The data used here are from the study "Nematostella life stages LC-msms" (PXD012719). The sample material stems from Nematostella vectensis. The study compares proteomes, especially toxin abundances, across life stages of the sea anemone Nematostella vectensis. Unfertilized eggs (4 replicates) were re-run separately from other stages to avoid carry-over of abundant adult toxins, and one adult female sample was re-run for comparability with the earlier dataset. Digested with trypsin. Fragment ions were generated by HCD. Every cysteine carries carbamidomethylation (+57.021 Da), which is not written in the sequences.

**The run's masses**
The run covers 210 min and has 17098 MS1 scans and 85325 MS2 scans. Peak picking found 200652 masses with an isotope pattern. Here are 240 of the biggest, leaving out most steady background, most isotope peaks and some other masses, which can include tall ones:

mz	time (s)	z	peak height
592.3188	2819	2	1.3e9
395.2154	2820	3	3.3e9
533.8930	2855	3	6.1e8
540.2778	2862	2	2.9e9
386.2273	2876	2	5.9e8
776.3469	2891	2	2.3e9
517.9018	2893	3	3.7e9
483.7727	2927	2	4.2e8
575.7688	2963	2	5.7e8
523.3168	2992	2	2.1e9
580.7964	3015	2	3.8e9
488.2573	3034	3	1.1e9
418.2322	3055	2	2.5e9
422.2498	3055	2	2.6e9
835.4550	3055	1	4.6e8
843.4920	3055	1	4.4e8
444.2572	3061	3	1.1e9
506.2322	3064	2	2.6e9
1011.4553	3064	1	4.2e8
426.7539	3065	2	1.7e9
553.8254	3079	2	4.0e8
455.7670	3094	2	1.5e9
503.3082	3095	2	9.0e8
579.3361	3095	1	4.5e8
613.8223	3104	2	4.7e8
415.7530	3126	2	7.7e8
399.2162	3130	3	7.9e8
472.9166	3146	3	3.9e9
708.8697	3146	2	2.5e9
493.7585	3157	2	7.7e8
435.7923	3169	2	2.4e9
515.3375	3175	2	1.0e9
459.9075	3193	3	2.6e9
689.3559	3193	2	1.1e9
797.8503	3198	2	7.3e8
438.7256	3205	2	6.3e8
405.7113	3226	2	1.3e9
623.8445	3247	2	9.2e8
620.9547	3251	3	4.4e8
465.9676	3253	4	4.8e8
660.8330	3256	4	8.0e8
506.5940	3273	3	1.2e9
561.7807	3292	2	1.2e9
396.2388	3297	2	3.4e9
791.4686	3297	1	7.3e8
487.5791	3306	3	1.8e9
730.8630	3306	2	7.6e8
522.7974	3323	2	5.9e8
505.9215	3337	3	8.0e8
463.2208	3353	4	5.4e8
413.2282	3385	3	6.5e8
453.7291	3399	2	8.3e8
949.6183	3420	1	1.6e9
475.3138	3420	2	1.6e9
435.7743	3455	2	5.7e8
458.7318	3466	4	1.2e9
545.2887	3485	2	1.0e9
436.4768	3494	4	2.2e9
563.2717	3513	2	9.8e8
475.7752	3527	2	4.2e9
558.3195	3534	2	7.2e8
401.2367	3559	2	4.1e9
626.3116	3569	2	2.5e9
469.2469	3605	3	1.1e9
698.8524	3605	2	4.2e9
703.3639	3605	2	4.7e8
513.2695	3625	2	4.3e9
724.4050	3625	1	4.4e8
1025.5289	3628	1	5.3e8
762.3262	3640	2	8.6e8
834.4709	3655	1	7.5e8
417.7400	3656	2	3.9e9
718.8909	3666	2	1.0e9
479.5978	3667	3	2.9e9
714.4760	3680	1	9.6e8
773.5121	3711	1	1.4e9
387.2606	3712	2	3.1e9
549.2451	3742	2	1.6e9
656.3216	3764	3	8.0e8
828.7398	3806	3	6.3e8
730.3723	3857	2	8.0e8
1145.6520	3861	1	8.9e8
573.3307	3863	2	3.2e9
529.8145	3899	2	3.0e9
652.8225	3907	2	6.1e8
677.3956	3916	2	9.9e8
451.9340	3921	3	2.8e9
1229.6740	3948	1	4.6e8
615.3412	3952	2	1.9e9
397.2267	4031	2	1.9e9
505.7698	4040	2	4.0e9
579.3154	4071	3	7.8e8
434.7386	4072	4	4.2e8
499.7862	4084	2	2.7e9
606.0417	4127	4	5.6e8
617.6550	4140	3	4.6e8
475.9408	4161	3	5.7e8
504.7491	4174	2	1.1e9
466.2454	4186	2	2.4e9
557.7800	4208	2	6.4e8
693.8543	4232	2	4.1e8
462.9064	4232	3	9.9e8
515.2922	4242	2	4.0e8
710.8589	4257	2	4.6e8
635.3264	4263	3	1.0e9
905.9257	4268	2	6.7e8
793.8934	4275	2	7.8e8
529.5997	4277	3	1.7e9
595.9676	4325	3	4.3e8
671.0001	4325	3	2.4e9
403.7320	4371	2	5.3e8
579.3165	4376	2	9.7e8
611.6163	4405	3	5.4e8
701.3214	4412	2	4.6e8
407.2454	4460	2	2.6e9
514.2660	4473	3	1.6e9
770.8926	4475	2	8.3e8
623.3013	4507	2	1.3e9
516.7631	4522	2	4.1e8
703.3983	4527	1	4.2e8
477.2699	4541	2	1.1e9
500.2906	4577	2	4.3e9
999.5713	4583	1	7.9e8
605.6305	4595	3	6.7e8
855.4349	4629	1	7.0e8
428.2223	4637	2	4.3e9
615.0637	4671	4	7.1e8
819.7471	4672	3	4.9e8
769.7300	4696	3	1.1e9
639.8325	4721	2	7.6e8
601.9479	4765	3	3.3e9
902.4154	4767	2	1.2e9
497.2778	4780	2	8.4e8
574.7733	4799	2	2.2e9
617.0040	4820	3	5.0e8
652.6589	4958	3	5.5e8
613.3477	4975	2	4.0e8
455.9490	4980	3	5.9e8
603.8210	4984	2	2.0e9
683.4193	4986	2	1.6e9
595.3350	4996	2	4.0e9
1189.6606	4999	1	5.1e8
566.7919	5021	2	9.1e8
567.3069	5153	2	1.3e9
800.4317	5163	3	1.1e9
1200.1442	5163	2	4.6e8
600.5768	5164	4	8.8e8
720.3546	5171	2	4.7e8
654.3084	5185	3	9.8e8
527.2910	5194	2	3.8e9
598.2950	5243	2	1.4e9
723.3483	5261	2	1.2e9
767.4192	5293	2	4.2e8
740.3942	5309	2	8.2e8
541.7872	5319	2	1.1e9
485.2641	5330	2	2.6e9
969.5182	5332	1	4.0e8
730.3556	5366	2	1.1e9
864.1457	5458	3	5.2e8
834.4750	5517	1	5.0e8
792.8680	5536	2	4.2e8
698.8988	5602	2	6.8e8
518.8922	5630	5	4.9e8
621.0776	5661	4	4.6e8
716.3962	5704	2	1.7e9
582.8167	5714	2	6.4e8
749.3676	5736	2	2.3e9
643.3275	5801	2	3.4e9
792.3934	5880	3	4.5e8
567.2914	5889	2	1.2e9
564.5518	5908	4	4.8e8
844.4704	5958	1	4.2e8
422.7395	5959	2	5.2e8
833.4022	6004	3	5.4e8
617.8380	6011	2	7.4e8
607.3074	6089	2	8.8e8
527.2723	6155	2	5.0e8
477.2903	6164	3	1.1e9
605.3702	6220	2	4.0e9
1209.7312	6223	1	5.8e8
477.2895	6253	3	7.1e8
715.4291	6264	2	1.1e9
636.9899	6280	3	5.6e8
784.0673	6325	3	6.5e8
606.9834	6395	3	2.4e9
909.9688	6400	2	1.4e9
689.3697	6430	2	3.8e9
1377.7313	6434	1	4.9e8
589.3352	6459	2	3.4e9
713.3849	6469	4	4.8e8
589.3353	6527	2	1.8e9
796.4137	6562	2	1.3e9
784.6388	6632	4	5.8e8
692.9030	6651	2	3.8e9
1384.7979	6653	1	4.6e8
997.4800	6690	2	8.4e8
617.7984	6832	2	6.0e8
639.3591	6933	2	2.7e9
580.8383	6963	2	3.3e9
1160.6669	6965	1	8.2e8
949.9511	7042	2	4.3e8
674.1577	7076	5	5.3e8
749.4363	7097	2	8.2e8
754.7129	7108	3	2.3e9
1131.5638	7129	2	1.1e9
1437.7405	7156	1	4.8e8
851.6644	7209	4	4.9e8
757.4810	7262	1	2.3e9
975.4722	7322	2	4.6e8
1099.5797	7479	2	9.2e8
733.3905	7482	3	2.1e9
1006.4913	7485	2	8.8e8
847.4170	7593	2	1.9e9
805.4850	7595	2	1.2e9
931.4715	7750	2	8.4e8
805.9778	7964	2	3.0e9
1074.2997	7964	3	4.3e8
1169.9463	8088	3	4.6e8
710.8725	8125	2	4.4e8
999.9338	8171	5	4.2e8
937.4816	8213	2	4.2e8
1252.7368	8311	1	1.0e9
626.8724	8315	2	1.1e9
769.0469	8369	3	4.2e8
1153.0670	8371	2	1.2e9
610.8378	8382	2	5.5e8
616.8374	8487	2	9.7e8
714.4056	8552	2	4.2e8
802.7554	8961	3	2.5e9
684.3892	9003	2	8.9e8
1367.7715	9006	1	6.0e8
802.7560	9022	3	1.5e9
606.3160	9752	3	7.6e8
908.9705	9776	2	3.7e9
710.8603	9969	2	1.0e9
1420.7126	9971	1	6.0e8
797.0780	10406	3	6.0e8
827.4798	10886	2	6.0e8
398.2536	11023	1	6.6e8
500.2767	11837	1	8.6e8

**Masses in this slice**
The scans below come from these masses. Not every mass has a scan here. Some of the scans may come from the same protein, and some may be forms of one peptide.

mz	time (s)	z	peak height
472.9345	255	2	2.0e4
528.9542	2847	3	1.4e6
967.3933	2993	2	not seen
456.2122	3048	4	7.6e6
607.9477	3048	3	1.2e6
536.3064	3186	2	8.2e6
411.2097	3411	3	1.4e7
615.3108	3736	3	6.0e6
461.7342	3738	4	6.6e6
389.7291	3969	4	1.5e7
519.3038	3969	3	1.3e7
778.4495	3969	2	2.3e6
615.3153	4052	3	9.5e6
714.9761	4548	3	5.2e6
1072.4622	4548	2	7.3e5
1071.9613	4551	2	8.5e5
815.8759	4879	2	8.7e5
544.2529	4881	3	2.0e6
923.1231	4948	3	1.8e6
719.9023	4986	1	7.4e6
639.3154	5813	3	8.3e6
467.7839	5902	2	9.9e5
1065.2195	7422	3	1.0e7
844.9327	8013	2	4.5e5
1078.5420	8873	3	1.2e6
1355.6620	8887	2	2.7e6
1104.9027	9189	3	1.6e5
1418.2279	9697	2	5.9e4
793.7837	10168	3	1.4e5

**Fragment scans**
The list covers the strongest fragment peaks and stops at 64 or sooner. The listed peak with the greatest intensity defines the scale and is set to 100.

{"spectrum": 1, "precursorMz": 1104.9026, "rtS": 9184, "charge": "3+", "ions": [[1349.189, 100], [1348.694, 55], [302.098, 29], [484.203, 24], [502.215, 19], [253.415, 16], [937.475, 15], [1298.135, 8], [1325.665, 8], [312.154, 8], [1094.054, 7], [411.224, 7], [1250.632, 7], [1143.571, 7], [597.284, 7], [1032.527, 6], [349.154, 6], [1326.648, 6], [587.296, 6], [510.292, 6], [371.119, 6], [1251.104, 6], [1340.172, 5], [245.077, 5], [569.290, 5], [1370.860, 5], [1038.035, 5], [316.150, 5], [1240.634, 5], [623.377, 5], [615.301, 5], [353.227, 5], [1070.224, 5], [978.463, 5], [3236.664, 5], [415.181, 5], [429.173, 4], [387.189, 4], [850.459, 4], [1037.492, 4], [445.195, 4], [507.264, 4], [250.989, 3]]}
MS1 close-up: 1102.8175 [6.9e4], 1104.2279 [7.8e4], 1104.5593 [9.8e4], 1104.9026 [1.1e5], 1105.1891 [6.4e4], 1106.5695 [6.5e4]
Marked peaks: 1032.527 -> y10+ | 1240.634 -> y12+ | 1094.054 -> y21++ | 1143.571 -> y22++ | 1250.632 -> y24++ | 1348.694 -> y26++ | 316.150 -> b3+ | 445.195 -> b4+ | 502.215 -> b5+ | 615.301 -> b6+ | 1340.172 -> y26-NH3++ | 484.203 -> b5-H2O+ | 597.284 -> b6-H2O+ | 302.098 -> internal DEG | 312.154 -> internal PVD | 411.224 -> internal PVDV | 415.181 -> internal IDEG | 510.292 -> internal PVDVV | 623.377 -> internal PVDVVL | 1349.189 -> y26++ 13C
Proposed sequence: SIDEGIPVDVVLSSGWTALMHAANSGNTELVK as its M+2 isotope
Confidence in the match: 0.90
Protein: Ankyrin repeat, SAM and basic leucine zipper domain-containing protein 1 (NEMVEDRAFT_v1g199674, A7RNE2)

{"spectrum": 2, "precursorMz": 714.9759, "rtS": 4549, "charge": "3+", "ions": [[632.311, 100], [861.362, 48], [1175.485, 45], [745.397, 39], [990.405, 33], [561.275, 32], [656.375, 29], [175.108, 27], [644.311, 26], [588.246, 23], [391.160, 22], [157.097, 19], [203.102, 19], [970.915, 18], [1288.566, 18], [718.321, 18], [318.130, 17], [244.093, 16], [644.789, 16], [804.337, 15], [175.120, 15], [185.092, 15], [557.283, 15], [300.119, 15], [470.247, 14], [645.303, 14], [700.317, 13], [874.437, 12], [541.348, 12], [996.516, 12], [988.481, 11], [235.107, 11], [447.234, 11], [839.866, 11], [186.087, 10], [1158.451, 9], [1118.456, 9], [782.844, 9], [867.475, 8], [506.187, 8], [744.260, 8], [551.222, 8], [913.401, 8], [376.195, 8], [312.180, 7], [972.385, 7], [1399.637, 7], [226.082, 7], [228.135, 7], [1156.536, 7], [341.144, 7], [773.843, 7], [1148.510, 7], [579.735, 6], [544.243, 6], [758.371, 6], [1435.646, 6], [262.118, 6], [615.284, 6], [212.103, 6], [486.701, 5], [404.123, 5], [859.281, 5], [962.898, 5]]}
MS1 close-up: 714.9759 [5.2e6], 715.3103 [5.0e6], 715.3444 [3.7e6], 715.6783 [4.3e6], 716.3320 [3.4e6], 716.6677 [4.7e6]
Marked peaks: 175.120 -> y1+ | 312.180 -> y2+ | 470.247 -> y4+ | 557.283 -> y5+ | 644.311 -> y6+ | 804.337 -> y7+ | 861.362 -> y8+ | 990.405 -> y9+ | 1118.456 -> y10+ | 1175.485 -> y11+ | 588.246 -> y11++ | 1288.566 -> y12+ | 644.789 -> y12++ | 1435.646 -> y13+ | 718.321 -> y13++ | 782.844 -> y14++ | 839.866 -> y15++ | 913.401 -> y16++ | 970.915 -> y17++ | 203.102 -> b2+ | 318.130 -> b3+ | 486.701 -> y9-H2O++ | 551.222 -> y10-NH3++ | 1158.451 -> y11-NH3+ | 579.735 -> y11-NH3++ | 773.843 -> y14-H2O++ | 185.092 -> b2-H2O+ | 300.119 -> b3-H2O+ | 175.108 -> a2+ | 186.087 -> internal GQ | 226.082 -> internal NE-H2O | 244.093 -> internal NE | 262.118 -> internal FN | 391.160 -> internal FNE | 506.187 -> internal DFNE
Proposed sequence: TTDFNEFLGQEGCSSGTHR
Confidence in the match: 0.99
Protein: Cysteine and histidine-rich domain-containing protein 1 (NEMVEDRAFT_v1g102256, A7S2K5)

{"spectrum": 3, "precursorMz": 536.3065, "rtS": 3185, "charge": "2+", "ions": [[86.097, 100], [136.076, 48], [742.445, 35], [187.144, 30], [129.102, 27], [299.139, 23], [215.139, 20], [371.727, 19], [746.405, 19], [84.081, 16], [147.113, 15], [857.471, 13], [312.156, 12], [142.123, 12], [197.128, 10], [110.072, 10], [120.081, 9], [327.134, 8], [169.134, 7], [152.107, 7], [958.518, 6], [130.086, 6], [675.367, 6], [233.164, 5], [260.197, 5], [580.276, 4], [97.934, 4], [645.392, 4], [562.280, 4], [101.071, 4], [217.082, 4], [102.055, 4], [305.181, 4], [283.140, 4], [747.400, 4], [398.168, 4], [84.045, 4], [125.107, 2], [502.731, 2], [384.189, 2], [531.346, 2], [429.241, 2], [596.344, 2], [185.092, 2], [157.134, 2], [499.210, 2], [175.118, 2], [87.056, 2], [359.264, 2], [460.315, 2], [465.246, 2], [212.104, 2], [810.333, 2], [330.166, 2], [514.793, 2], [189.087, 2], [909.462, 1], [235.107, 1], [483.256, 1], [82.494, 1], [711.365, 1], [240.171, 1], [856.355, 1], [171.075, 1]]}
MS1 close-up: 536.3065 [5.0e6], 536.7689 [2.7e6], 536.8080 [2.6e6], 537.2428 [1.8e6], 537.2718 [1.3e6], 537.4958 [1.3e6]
Marked peaks: 147.113 -> y1+ | 260.197 -> y2+ | 359.264 -> y3+ | 460.315 -> y4+ | 531.346 -> y5+ | 645.392 -> y6+ | 742.445 -> y7+ | 371.727 -> y7++ | 857.471 -> y8+ | 429.241 -> y8++ | 958.518 -> y9+ | 215.139 -> b2+ | 330.166 -> b3+ | 129.102 -> y1-H2O+ | 130.086 -> y1-NH3+ | 197.128 -> b2-H2O+ | 312.156 -> b3-H2O+ | 187.144 -> a2+ | 189.087 -> internal TD-CO | 212.104 -> internal PN | 217.082 -> internal TD | 283.140 -> internal PNA | 384.189 -> internal PNAT | 398.168 -> internal DPNA | 483.256 -> internal PNATV | 596.344 -> internal PNATVI | 84.081 -> Imm-K-NH3 | 86.097 -> Imm-L/I | 87.056 -> Imm-N
Proposed sequence: LTDPNATVIK
Confidence in the match: 0.99
Protein: Cysteine and histidine-rich domain-containing protein 1 (NEMVEDRAFT_v1g102256, A7S2K5)

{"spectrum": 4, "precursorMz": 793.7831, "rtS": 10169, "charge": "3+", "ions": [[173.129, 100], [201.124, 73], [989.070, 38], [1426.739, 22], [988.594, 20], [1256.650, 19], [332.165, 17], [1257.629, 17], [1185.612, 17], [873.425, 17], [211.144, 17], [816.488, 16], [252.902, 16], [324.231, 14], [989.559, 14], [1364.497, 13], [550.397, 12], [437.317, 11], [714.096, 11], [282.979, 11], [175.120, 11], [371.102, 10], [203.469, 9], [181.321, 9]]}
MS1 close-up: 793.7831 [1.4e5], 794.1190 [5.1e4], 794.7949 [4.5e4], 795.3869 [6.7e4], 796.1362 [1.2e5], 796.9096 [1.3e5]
Marked peaks: 873.425 -> y7+ | 1185.612 -> y11+ | 1256.650 -> y12+ | 201.124 -> b2+ | 332.165 -> b3+ | 173.129 -> a2+ | 211.144 -> internal PL | 324.231 -> internal PLL | 437.317 -> internal PLLL | 550.397 -> internal PLLLL
Proposed sequence: SIMAPLLLLGIAGAAIAGFCYKK as its M+1 isotope
Confidence in the match: 0.90
Protein: Ankyrin repeat, SAM and basic leucine zipper domain-containing protein 1 (NEMVEDRAFT_v1g199674, A7RNE2)

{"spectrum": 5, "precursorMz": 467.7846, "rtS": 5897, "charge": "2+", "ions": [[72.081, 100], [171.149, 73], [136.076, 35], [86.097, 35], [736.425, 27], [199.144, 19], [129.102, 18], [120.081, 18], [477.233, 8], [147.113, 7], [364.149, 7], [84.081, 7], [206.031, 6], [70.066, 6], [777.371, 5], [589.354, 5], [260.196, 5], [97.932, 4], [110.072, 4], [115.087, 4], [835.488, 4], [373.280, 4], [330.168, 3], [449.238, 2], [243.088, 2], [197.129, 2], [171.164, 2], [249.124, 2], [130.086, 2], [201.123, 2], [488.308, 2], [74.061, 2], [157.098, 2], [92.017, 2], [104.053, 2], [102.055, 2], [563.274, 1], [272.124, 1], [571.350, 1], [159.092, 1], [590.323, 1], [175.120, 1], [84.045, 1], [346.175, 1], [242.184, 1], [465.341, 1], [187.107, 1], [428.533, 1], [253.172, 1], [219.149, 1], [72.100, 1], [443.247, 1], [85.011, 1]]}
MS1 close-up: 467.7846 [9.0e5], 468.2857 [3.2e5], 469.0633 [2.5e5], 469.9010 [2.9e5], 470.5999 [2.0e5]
Marked peaks: 147.113 -> y1+ | 260.196 -> y2+ | 373.280 -> y3+ | 488.308 -> y4+ | 589.354 -> y5+ | 736.425 -> y6+ | 835.488 -> y7+ | 199.144 -> b2+ | 129.102 -> y1-H2O+ | 130.086 -> y1-NH3+ | 242.184 -> y2-H2O+ | 571.350 -> y5-H2O+ | 171.149 -> a2+ | 249.124 -> internal FT | 330.168 -> internal TDL | 364.149 -> internal FTD | 443.247 -> internal TDLL | 477.233 -> internal FTDL | 72.081 -> Imm-V | 74.061 -> Imm-T | 84.081 -> Imm-K-NH3 | 86.097 -> Imm-L/I | 120.081 -> Imm-F
Proposed sequence: VVFTDLLK
Confidence in the match: 0.99
Protein: Ankyrin repeat, SAM and basic leucine zipper domain-containing protein 1 (NEMVEDRAFT_v1g199674, A7RNE2)

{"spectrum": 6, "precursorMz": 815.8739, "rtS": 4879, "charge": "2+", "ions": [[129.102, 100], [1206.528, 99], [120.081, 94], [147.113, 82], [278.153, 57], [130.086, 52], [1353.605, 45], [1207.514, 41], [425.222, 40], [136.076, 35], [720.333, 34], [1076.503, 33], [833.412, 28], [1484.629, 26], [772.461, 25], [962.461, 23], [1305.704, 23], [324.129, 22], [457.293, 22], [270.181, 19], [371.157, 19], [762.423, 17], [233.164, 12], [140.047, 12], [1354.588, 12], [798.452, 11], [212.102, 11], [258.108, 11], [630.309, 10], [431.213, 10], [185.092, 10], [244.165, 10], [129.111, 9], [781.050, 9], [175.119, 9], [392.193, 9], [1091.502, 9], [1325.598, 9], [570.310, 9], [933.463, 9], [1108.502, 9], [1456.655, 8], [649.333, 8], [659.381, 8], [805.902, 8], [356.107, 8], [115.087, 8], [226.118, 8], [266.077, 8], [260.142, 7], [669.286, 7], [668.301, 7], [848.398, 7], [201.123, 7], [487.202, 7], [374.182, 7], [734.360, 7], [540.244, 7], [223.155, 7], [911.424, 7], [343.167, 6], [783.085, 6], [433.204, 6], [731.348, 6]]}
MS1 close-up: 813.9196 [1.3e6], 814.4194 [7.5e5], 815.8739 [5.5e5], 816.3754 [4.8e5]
Marked peaks: 147.113 -> y1+ | 278.153 -> y2+ | 425.222 -> y3+ | 540.244 -> y4+ | 669.286 -> y5+ | 911.424 -> y7+ | 343.167 -> b3+ | 720.333 -> b6+ | 833.412 -> b7+ | 962.461 -> b8+ | 1091.502 -> b9+ | 1206.528 -> b10+ | 1353.605 -> b11+ | 1484.629 -> b12+ | 129.102 -> y1-H2O+ | 130.086 -> y1-NH3+ | 260.142 -> y2-H2O+ | 668.301 -> b11-H2O++ | 1325.598 -> a11+ | 487.202 -> internal IEED | 120.081 -> Imm-F | 136.076 -> Imm-Y
Proposed sequence: GERDYVIEEDFMK
Confidence in the match: 0.99
Protein: AAA+ ATPase domain-containing protein (NEMVEDRAFT_v1g215693, A7SQ60)

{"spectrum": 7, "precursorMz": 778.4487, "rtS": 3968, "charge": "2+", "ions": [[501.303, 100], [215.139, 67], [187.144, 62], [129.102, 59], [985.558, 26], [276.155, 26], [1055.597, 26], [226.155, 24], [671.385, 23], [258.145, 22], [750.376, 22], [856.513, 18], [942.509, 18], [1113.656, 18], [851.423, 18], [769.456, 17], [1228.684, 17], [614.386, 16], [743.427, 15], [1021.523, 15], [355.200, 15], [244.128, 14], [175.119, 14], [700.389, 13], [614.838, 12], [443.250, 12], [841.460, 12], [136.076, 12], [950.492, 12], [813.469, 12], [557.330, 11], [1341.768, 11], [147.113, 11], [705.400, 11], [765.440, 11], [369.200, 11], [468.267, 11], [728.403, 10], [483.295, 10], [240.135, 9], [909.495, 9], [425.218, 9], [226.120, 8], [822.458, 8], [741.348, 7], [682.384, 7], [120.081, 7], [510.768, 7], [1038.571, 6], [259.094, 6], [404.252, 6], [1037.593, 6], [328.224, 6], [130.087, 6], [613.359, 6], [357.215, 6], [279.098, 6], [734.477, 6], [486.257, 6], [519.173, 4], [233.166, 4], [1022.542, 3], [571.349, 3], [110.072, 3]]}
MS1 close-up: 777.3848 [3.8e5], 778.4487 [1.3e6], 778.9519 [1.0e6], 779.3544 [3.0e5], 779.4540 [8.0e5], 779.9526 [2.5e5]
Marked peaks: 147.113 -> y1+ | 276.155 -> y2+ | 404.252 -> y3+ | 501.303 -> y4+ | 614.386 -> y5+ | 743.427 -> y6+ | 856.513 -> y7+ | 985.558 -> y8+ | 1113.656 -> y9+ | 557.330 -> y9++ | 1228.684 -> y10+ | 614.838 -> y10++ | 1341.768 -> y11+ | 671.385 -> y11++ | 215.139 -> b2+ | 328.224 -> b3+ | 443.250 -> b4+ | 571.349 -> b5+ | 700.389 -> b6+ | 813.469 -> b7+ | 942.509 -> b8+ | 1055.597 -> b9+ | 705.400 -> b12++ | 129.102 -> y1-H2O+ | 130.087 -> y1-NH3+ | 258.145 -> y2-H2O+ | 483.295 -> y4-H2O+ | 682.384 -> b6-H2O+ | 1037.593 -> b9-H2O+ | 1038.571 -> b9-NH3+ | 187.144 -> a2+ | 769.456 -> parent-H2O++ | 226.155 -> internal PK | 244.128 -> internal DK | 355.200 -> internal PKE | 357.215 -> internal LDK | 486.257 -> internal LDKE
Proposed sequence: TLLDKEIEIPKEK
Confidence in the match: 0.99
Protein: Reticulon-like protein (NEMVEDRAFT_v1g139520, A7SZV0)

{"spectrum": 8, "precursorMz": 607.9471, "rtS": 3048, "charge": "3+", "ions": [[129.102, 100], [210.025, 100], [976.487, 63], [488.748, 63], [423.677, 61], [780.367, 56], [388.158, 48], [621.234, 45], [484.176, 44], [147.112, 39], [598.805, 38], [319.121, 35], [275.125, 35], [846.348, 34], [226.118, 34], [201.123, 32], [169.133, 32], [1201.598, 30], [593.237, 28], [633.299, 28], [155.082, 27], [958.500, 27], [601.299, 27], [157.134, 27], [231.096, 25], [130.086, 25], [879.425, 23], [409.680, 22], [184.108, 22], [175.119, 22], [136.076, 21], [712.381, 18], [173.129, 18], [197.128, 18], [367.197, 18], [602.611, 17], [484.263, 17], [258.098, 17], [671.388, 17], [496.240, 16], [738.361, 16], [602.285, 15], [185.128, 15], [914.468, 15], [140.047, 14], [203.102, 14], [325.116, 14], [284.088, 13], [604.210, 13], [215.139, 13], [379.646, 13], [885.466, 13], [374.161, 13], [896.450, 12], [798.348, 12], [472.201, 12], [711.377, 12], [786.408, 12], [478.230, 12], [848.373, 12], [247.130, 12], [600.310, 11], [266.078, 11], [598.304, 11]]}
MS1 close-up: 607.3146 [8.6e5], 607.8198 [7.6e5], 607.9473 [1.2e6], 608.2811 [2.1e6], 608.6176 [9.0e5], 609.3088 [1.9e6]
Marked peaks: 147.112 -> y1+ | 367.197 -> y3+ | 496.240 -> y4+ | 633.299 -> y5+ | 780.367 -> y6+ | 976.487 -> y8+ | 488.748 -> y8++ | 1201.598 -> y11+ | 601.299 -> y11++ | 738.361 -> y13++ | 484.176 -> b3+ | 621.234 -> b4+ | 388.158 -> b6++ | 846.348 -> b7+ | 423.677 -> b7++ | 472.201 -> b8++ | 129.102 -> y1-H2O+ | 130.086 -> y1-NH3+ | 478.230 -> y4-H2O+ | 319.121 -> a2+ | 593.237 -> a4+ | 155.082 -> internal PG | 169.133 -> internal PV-CO | 197.128 -> internal PV | 226.118 -> internal PGA | 247.130 -> internal HH-CO | 275.125 -> internal HH | 136.076 -> Imm-Y
Proposed sequence: CWHHPGAPVFHEGYK
Confidence in the match: 0.99
Protein: Cysteine and histidine-rich domain-containing protein 1 (NEMVEDRAFT_v1g102256, A7S2K5)

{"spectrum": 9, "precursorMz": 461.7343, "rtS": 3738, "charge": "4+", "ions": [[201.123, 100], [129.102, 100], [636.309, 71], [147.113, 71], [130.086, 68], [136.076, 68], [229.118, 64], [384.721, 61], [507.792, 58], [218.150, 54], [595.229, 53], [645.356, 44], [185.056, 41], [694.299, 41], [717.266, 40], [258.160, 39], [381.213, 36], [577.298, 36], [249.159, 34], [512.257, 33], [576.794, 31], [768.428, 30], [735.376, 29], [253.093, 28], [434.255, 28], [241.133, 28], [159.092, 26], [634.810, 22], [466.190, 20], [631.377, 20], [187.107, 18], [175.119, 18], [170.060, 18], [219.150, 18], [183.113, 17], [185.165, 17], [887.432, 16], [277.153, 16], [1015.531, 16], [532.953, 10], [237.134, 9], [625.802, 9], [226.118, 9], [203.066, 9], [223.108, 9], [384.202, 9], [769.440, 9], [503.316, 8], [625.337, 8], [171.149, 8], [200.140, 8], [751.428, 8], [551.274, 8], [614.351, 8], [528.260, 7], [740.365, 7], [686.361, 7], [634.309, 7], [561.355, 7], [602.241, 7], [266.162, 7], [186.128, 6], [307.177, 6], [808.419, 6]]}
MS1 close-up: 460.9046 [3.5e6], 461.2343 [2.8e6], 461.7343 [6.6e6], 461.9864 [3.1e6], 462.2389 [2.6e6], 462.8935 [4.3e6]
Marked peaks: 147.113 -> y1+ | 218.150 -> y2+ | 503.316 -> y5+ | 631.377 -> y6+ | 768.428 -> y7+ | 384.721 -> y7++ | 434.255 -> y8++ | 507.792 -> y9++ | 686.361 -> y12++ | 602.241 -> b5+ | 717.266 -> b6+ | 129.102 -> y1-H2O+ | 130.086 -> y1-NH3+ | 200.140 -> y2-H2O+ | 201.123 -> y2-NH3+ | 614.351 -> y6-NH3+ | 203.066 -> a2+ | 384.202 -> internal FVH | 512.257 -> internal FVHQ
Proposed sequence: DDNKEDIFVHQTAIAK
Confidence in the match: 0.99
Protein: CSD domain-containing protein (NEMVEDRAFT_v1g104083, A7S475)

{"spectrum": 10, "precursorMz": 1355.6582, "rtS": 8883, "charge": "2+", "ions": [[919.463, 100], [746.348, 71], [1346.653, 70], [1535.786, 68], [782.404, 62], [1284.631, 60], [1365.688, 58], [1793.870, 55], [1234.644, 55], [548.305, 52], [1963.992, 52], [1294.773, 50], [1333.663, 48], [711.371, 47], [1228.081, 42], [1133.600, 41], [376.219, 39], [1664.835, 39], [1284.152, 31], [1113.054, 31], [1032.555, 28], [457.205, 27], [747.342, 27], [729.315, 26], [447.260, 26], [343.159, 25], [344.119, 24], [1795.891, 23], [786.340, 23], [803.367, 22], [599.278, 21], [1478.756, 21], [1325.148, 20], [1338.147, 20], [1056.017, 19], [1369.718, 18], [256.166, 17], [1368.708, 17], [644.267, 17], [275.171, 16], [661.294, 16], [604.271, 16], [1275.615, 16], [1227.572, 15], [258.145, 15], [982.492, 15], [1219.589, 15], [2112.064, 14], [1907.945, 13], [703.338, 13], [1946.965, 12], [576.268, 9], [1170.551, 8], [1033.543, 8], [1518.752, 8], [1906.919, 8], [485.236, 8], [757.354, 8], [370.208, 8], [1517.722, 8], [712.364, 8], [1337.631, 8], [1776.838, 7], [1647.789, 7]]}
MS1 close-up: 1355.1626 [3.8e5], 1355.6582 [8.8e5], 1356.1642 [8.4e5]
Marked peaks: no assignments
Proposed sequence: unknown

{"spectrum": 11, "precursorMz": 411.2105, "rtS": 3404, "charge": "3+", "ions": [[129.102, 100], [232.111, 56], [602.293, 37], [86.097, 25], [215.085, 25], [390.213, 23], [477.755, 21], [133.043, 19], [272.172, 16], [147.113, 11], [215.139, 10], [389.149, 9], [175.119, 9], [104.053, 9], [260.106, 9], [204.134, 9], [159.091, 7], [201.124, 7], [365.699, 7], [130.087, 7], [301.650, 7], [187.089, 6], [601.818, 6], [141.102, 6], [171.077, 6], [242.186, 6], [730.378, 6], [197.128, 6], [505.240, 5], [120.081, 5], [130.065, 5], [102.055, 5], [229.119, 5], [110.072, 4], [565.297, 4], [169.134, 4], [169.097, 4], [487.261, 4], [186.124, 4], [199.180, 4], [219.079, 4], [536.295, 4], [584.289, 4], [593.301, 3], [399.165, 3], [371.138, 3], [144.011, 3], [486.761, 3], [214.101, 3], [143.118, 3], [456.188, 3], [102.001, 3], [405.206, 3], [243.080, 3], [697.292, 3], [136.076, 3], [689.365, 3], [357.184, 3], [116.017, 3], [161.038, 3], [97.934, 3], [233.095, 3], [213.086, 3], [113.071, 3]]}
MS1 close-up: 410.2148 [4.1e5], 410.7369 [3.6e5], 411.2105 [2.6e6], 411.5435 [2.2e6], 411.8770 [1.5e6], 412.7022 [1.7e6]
Marked peaks: 175.119 -> y1+ | 390.213 -> y3+ | 487.261 -> y4+ | 602.293 -> y5+ | 301.650 -> y5++ | 536.295 -> y9++ | 389.149 -> b3+ | 584.289 -> y5-H2O+ | 371.138 -> b3-H2O+ | 133.043 -> a1+ | 405.206 -> parent-H2O+++ | 86.097 -> Imm-L/I | 102.055 -> Imm-E
Proposed sequence: CEVKLDPNTR
Confidence in the match: 0.50
Not ruled out: CVEKLDPNTR (0.40)
The order of two neighbouring residues is in doubt.
Protein: RRM domain-containing protein (NEMVEDRAFT_v1g240700, A7RU25), if the peptide is right

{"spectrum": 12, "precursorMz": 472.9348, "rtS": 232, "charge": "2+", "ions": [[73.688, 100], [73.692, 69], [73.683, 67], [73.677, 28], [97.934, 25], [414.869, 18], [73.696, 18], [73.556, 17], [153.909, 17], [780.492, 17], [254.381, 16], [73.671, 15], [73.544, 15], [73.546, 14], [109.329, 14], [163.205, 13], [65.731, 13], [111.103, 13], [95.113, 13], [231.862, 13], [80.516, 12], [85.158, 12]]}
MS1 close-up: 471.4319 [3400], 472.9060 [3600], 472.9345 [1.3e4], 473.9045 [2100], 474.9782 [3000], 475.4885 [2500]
Marked peaks: no assignments
Proposed sequence: not identified

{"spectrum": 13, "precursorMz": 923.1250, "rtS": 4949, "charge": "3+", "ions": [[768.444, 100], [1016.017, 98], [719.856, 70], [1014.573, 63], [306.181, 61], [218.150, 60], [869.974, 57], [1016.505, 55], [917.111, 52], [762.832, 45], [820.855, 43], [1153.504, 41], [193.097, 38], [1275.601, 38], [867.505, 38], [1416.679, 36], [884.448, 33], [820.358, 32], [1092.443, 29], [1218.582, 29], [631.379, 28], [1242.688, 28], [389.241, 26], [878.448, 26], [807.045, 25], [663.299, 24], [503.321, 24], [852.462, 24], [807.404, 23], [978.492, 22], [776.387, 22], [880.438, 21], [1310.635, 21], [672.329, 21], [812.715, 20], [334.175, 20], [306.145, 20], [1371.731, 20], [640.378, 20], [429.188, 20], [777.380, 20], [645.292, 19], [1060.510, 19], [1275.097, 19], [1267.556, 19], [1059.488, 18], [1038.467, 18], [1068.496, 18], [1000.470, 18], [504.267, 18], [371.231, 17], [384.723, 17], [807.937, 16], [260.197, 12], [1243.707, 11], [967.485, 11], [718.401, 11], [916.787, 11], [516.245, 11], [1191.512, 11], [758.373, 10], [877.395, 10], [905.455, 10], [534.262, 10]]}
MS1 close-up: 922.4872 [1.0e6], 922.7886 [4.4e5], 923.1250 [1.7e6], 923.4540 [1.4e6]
Marked peaks: 218.150 -> y2+ | 503.321 -> y5+ | 631.379 -> y6+ | 768.444 -> y7+ | 384.723 -> y7++ | 867.505 -> y8+ | 1014.573 -> y9+ | 1242.688 -> y11+ | 1371.731 -> y12+ | 884.448 -> y23+++ | 1038.467 -> b9+ | 1153.504 -> b10+ | 1267.556 -> b11+ | 762.832 -> b13++ | 820.358 -> b14++ | 1068.496 -> b18++ | 1218.582 -> b21++ | 1275.097 -> b22++ | 1310.635 -> b23++ | 1059.488 -> b18-H2O++ | 916.787 -> parent-H2O+++ | 917.111 -> parent-NH3+++ | 820.855 -> b14++ 13C | 1275.601 -> b22++ 13C
Proposed sequence: N[Deamidated]GYGFINRDDNKEDIFVHQTAIAK as its M+1 isotope
Confidence in the match: 0.75
Not ruled out: NGYGFIN[Deamidated]RDDNKEDIFVHQTAIAK as its M+1 isotope (0.15)
Protein: CSD domain-containing protein (NEMVEDRAFT_v1g104083, A7S475)

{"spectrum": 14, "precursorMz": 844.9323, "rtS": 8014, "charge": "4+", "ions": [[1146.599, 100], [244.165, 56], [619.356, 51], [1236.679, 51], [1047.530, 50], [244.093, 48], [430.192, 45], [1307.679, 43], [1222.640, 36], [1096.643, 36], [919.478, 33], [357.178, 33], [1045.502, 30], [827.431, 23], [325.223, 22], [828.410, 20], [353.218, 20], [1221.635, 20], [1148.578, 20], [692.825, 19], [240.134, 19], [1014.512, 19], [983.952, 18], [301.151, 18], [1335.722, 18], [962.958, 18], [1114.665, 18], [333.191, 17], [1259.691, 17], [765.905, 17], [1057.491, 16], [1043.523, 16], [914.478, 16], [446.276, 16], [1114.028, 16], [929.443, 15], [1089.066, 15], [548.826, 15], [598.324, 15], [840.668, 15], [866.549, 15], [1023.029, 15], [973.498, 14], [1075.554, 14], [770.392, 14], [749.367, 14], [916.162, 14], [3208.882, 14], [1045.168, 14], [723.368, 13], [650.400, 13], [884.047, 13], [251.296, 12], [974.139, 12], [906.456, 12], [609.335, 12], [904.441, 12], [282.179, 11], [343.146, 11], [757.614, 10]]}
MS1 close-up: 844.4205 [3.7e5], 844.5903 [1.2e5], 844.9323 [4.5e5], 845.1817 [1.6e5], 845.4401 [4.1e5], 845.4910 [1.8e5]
Marked peaks: 244.165 -> y2+ | 650.400 -> y6+ | 1089.066 -> y19++ | 598.324 -> b5+ | 770.392 -> b7+ | 983.952 -> b17++ | 1057.491 -> b18++ | 1114.028 -> b19++ | 974.139 -> b26+++ | 325.223 -> y3-H2O+
Proposed sequence: VNRVEGDNESVCDELHLFLSGLELGHLVPK as its M+1 isotope
Confidence in the match: 0.90
Protein: Ankyrin repeat, SAM and basic leucine zipper domain-containing protein 1 (NEMVEDRAFT_v1g199674, A7RNE2)

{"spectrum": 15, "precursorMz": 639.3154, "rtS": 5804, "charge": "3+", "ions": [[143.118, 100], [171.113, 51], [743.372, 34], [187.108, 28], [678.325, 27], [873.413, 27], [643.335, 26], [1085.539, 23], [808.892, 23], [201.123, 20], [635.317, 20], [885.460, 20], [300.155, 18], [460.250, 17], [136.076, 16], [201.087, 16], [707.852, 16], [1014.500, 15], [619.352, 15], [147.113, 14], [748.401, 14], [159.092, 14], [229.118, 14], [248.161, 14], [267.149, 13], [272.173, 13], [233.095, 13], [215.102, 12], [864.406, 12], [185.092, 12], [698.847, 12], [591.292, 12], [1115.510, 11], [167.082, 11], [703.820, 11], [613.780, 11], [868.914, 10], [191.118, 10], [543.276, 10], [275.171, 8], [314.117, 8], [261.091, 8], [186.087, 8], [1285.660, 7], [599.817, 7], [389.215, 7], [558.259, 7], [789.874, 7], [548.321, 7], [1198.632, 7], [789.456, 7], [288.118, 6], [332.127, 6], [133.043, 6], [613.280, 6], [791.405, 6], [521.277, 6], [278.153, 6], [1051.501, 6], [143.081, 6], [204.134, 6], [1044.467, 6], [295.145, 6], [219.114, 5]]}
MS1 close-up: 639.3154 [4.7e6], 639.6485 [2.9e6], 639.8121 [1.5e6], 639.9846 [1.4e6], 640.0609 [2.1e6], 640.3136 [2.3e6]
Marked peaks: 147.113 -> y1+ | 248.161 -> y2+ | 521.277 -> y4+ | 635.317 -> y5+ | 748.401 -> y6+ | 885.460 -> y7+ | 1014.500 -> y8+ | 1085.539 -> y9+ | 543.276 -> y9++ | 1198.632 -> y10+ | 599.817 -> y10++ | 1285.660 -> y11+ | 643.335 -> y11++ | 707.852 -> y12++ | 743.372 -> y13++ | 808.892 -> y14++ | 873.413 -> y15++ | 171.113 -> b2+ | 300.155 -> b3+ | 698.847 -> y12-H2O++ | 864.406 -> y15-H2O++ | 143.118 -> a2+ | 201.087 -> internal AE | 201.123 -> internal SL | 229.118 -> internal VE | 233.095 -> internal EM-CO | 261.091 -> internal EM | 288.118 -> internal AES | 314.117 -> internal EMA-H2O | 332.127 -> internal EMA | 133.043 -> Imm-C(cam)
Proposed sequence: AVEMAESLAEHINCLTK
Confidence in the match: 0.99
Protein: Reticulon-like protein (NEMVEDRAFT_v1g139520, A7SZV0)

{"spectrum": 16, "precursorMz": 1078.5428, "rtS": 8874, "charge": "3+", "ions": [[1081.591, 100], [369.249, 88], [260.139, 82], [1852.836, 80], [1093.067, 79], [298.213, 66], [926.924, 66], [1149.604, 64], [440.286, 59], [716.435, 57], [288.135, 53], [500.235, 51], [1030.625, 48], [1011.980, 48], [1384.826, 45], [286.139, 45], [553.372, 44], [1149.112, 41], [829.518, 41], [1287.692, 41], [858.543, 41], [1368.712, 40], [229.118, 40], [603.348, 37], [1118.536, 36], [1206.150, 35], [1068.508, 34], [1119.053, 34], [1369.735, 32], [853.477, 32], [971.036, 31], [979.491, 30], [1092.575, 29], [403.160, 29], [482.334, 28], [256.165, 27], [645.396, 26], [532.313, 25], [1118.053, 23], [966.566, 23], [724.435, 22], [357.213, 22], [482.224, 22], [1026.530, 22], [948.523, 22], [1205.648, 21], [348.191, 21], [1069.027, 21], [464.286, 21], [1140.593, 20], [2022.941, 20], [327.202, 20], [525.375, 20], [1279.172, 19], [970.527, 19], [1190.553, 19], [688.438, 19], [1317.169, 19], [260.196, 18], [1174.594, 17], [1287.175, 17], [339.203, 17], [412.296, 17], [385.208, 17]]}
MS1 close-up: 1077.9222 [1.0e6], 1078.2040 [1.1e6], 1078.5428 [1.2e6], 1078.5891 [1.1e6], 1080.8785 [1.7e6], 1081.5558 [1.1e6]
Marked peaks: 1190.553 -> y9+ | 1852.836 -> y15+ | 926.924 -> y15++ | 2022.941 -> y17+ | 1011.980 -> y17++ | 1118.053 -> y19++ | 1174.594 -> y20++ | 1317.169 -> y23++ | 229.118 -> b2+ | 286.139 -> b3+ | 385.208 -> b4+ | 500.235 -> b5+ | 482.224 -> b5-H2O+ | 357.213 -> a4+
Proposed sequence: VEGVDVGDLIVLGLPYATTESEMKEYFTR as its M+2 isotope
Confidence in the match: 0.90
Protein: RRM domain-containing protein (NEMVEDRAFT_v1g240700, A7RU25)

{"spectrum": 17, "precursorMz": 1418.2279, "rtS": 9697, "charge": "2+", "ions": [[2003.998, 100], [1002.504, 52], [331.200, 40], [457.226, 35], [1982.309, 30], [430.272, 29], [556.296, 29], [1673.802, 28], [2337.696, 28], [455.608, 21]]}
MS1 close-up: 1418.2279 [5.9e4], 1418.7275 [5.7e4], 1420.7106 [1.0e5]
Marked peaks: 331.200 -> y3+ | 430.272 -> y4+ | 2003.998 -> y18+ | 1002.504 -> y18++ | 457.226 -> b4+ | 556.296 -> b5+
Proposed sequence: LVEDVLYPPFEDGWGDTLFLVVPSK
Confidence in the match: 0.60
Protein: RRM domain-containing protein (NEMVEDRAFT_v1g240700, A7RU25), if the peptide is right

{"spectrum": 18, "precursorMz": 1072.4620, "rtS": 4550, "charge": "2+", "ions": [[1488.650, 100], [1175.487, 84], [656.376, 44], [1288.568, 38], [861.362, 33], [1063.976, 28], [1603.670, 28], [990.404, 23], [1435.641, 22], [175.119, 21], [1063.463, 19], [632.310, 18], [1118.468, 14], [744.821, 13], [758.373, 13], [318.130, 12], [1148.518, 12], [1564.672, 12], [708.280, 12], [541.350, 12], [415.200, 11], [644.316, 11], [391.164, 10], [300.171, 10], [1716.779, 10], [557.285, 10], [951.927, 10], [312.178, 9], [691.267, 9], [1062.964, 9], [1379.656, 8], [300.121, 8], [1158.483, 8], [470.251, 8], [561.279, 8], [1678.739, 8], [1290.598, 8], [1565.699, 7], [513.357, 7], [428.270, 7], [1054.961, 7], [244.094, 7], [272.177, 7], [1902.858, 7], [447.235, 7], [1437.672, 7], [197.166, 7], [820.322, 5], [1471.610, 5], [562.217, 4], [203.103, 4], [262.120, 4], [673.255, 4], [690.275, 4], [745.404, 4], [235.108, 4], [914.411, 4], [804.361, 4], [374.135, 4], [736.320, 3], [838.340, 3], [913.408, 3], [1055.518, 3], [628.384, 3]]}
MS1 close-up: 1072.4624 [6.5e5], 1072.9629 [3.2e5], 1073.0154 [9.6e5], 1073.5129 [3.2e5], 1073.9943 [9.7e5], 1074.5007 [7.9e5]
Marked peaks: 175.119 -> y1+ | 312.178 -> y2+ | 470.251 -> y4+ | 557.285 -> y5+ | 644.316 -> y6+ | 861.362 -> y8+ | 990.404 -> y9+ | 1118.468 -> y10+ | 1175.487 -> y11+ | 1288.568 -> y12+ | 1435.641 -> y13+ | 1564.672 -> y14+ | 1678.739 -> y15+ | 913.408 -> y16++ | 203.103 -> b2+ | 318.130 -> b3+ | 708.280 -> b6+ | 300.121 -> b3-H2O+ | 562.217 -> b5-NH3+ | 690.275 -> b6-H2O+ | 691.267 -> b6-NH3+ | 838.340 -> b7-NH3+ | 1062.964 -> parent-H2O++ | 1063.463 -> parent-NH3++ | 244.094 -> internal NE | 262.120 -> internal FN | 391.164 -> internal FNE
Proposed sequence: TTDFNEFLGQEGCSSGTHR as its M+1 isotope
Confidence in the match: 0.99
Protein: Cysteine and histidine-rich domain-containing protein 1 (NEMVEDRAFT_v1g102256, A7S2K5)

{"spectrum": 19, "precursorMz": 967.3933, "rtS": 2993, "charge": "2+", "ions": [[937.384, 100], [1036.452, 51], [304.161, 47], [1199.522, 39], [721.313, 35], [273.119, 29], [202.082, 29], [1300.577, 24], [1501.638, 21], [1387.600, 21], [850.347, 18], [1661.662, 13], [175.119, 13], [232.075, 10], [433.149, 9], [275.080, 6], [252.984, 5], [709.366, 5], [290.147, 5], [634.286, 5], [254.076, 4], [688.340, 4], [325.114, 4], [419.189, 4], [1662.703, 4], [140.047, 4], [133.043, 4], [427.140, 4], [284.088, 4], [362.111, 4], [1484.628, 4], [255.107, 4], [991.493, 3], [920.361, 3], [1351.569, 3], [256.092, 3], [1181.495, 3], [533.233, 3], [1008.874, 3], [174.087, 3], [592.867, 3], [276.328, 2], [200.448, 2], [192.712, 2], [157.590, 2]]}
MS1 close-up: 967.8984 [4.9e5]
Marked peaks: 175.119 -> y1+ | 304.161 -> y2+ | 419.189 -> y3+ | 533.233 -> y4+ | 634.286 -> y5+ | 721.313 -> y6+ | 850.347 -> y7+ | 937.384 -> y8+ | 1036.452 -> y9+ | 1199.522 -> y10+ | 1300.577 -> y11+ | 1387.600 -> y12+ | 1501.638 -> y13+ | 1661.662 -> y14+ | 202.082 -> b2+ | 273.119 -> b3+ | 433.149 -> b4+ | 920.361 -> y8-NH3+ | 1181.495 -> y10-H2O+ | 1484.628 -> y13-NH3+ | 255.107 -> b3-H2O+ | 256.092 -> b3-NH3+ | 174.087 -> a2+ | 232.075 -> internal AC | 275.080 -> internal CN | 362.111 -> internal CNS | 133.043 -> Imm-C(cam)
Proposed sequence: NSACNSTYVSESTNDER
Confidence in the match: 0.99
Protein: Cysteine and histidine-rich domain-containing protein 1 (NEMVEDRAFT_v1g102256, A7S2K5)

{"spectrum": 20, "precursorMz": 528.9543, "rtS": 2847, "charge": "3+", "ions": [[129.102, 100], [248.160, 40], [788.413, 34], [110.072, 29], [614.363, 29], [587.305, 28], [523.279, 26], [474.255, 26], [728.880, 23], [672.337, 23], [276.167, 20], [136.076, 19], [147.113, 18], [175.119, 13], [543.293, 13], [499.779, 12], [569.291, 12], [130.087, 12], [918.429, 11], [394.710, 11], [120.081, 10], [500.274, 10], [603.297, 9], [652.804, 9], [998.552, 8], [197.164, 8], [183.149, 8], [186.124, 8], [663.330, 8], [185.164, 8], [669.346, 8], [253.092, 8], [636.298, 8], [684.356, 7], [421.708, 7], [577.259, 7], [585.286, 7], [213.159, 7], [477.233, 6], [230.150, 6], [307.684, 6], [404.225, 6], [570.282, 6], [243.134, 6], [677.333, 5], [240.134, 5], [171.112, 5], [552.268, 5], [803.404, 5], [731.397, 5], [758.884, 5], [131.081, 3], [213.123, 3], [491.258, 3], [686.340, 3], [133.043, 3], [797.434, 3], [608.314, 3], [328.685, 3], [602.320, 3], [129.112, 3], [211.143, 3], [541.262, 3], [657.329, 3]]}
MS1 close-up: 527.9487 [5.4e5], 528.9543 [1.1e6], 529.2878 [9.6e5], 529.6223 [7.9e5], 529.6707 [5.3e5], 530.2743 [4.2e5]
Marked peaks: 147.113 -> y1+ | 248.160 -> y2+ | 474.255 -> y4+ | 603.297 -> y5+ | 731.397 -> y6+ | 788.413 -> y7+ | 394.710 -> y7++ | 998.552 -> y9+ | 499.779 -> y9++ | 543.293 -> y10++ | 672.337 -> y12++ | 728.880 -> y13++ | 500.274 -> b4+ | 587.305 -> b5+ | 684.356 -> b6+ | 797.434 -> b7+ | 669.346 -> b12++ | 129.102 -> y1-H2O+ | 130.087 -> y1-NH3+ | 230.150 -> y2-H2O+ | 585.286 -> y5-H2O+ | 663.330 -> y12-H2O++ | 569.291 -> b5-H2O+ | 570.282 -> b5-NH3+ | 523.279 -> parent-NH3+++ | 171.112 -> internal IG | 183.149 -> internal PI-CO | 186.124 -> internal GK | 211.143 -> internal PI | 243.134 -> internal IE
Proposed sequence: KIEESPIGKEPETK
Confidence in the match: 0.99
Protein: RRM domain-containing protein (NEMVEDRAFT_v1g240700, A7RU25)

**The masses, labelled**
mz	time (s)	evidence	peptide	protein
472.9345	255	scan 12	unassigned	-
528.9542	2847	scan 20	KIEESPIGKEPETK	RRM domain-containing protein (A7RU25)
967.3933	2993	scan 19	NSACNSTYVSESTNDER	Cysteine and histidine-rich domain-containing protein 1 (A7S2K5)
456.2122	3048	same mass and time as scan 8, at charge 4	CWHHPGAPVFHEGYK	Cysteine and histidine-rich domain-containing protein 1 (A7S2K5)
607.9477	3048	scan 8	CWHHPGAPVFHEGYK	Cysteine and histidine-rich domain-containing protein 1 (A7S2K5)
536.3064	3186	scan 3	LTDPNATVIK	Cysteine and histidine-rich domain-containing protein 1 (A7S2K5)
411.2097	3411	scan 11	CEVKLDPNTR (uncertain)	RRM domain-containing protein (A7RU25), if the peptide is right
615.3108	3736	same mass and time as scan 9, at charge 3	DDNKEDIFVHQTAIAK	CSD domain-containing protein (A7S475)
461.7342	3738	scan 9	DDNKEDIFVHQTAIAK	CSD domain-containing protein (A7S475)
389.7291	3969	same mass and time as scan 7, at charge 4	TLLDKEIEIPKEK	Reticulon-like protein (A7SZV0)
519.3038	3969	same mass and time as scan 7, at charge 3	TLLDKEIEIPKEK	Reticulon-like protein (A7SZV0)
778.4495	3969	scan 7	TLLDKEIEIPKEK	Reticulon-like protein (A7SZV0)
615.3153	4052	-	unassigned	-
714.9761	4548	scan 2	TTDFNEFLGQEGCSSGTHR	Cysteine and histidine-rich domain-containing protein 1 (A7S2K5)
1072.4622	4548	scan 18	TTDFNEFLGQEGCSSGTHR as its M+1 isotope	Cysteine and histidine-rich domain-containing protein 1 (A7S2K5)
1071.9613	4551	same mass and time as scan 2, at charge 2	TTDFNEFLGQEGCSSGTHR	Cysteine and histidine-rich domain-containing protein 1 (A7S2K5)
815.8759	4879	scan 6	GERDYVIEEDFMK	AAA+ ATPase domain-containing protein (A7SQ60)
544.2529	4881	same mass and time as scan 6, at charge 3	GERDYVIEEDFMK	AAA+ ATPase domain-containing protein (A7SQ60)
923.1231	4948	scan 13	N[Deamidated]GYGFINRDDNKEDIFVHQTAIAK as its M+1 isotope (uncertain)	CSD domain-containing protein (A7S475)
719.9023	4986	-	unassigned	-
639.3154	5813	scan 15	AVEMAESLAEHINCLTK	Reticulon-like protein (A7SZV0)
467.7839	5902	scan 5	VVFTDLLK	Ankyrin repeat, SAM and basic leucine zipper domain-containing protein 1 (A7RNE2)
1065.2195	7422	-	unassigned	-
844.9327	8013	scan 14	VNRVEGDNESVCDELHLFLSGLELGHLVPK as its M+1 isotope	Ankyrin repeat, SAM and basic leucine zipper domain-containing protein 1 (A7RNE2)
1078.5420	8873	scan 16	VEGVDVGDLIVLGLPYATTESEMKEYFTR as its M+2 isotope	RRM domain-containing protein (A7RU25)
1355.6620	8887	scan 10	unassigned	-
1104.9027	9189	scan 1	SIDEGIPVDVVLSSGWTALMHAANSGNTELVK as its M+2 isotope	Ankyrin repeat, SAM and basic leucine zipper domain-containing protein 1 (A7RNE2)
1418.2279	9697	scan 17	LVEDVLYPPFEDGWGDTLFLVVPSK (uncertain)	RRM domain-containing protein (A7RU25), if the peptide is right
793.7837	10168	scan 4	SIMAPLLLLGIAGAAIAGFCYKK as its M+1 isotope	Ankyrin repeat, SAM and basic leucine zipper domain-containing protein 1 (A7RNE2)

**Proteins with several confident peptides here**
- Scans 1, 4, 5 and 14: 4 peptides of Ankyrin repeat, SAM and basic leucine zipper domain-containing protein 1 (NEMVEDRAFT_v1g199674, A7RNE2). These scans cover residues 161-192, 345-374, 380-387 and 534-556 of its 559 residues.
- Scans 2, 3, 8, 18 and 19: 4 peptides of Cysteine and histidine-rich domain-containing protein 1 (NEMVEDRAFT_v1g102256, A7S2K5). These scans cover residues 159-190, 199-217 and 249-258 of its 325 residues.
- Scans 7 and 15: 2 peptides of Reticulon-like protein (NEMVEDRAFT_v1g139520, A7SZV0). These scans cover residues 73-102 of its 177 residues.
- Scans 9 and 13: 2 peptides of CSD domain-containing protein (NEMVEDRAFT_v1g104083, A7S475). These scans cover residues 19-42 of its 98 residues.
- Scans 16 and 20: 2 peptides of RRM domain-containing protein (NEMVEDRAFT_v1g240700, A7RU25). These scans cover residues 92-105 and 109-137 of its 291 residues. Scans 11 and 17 may belong here too.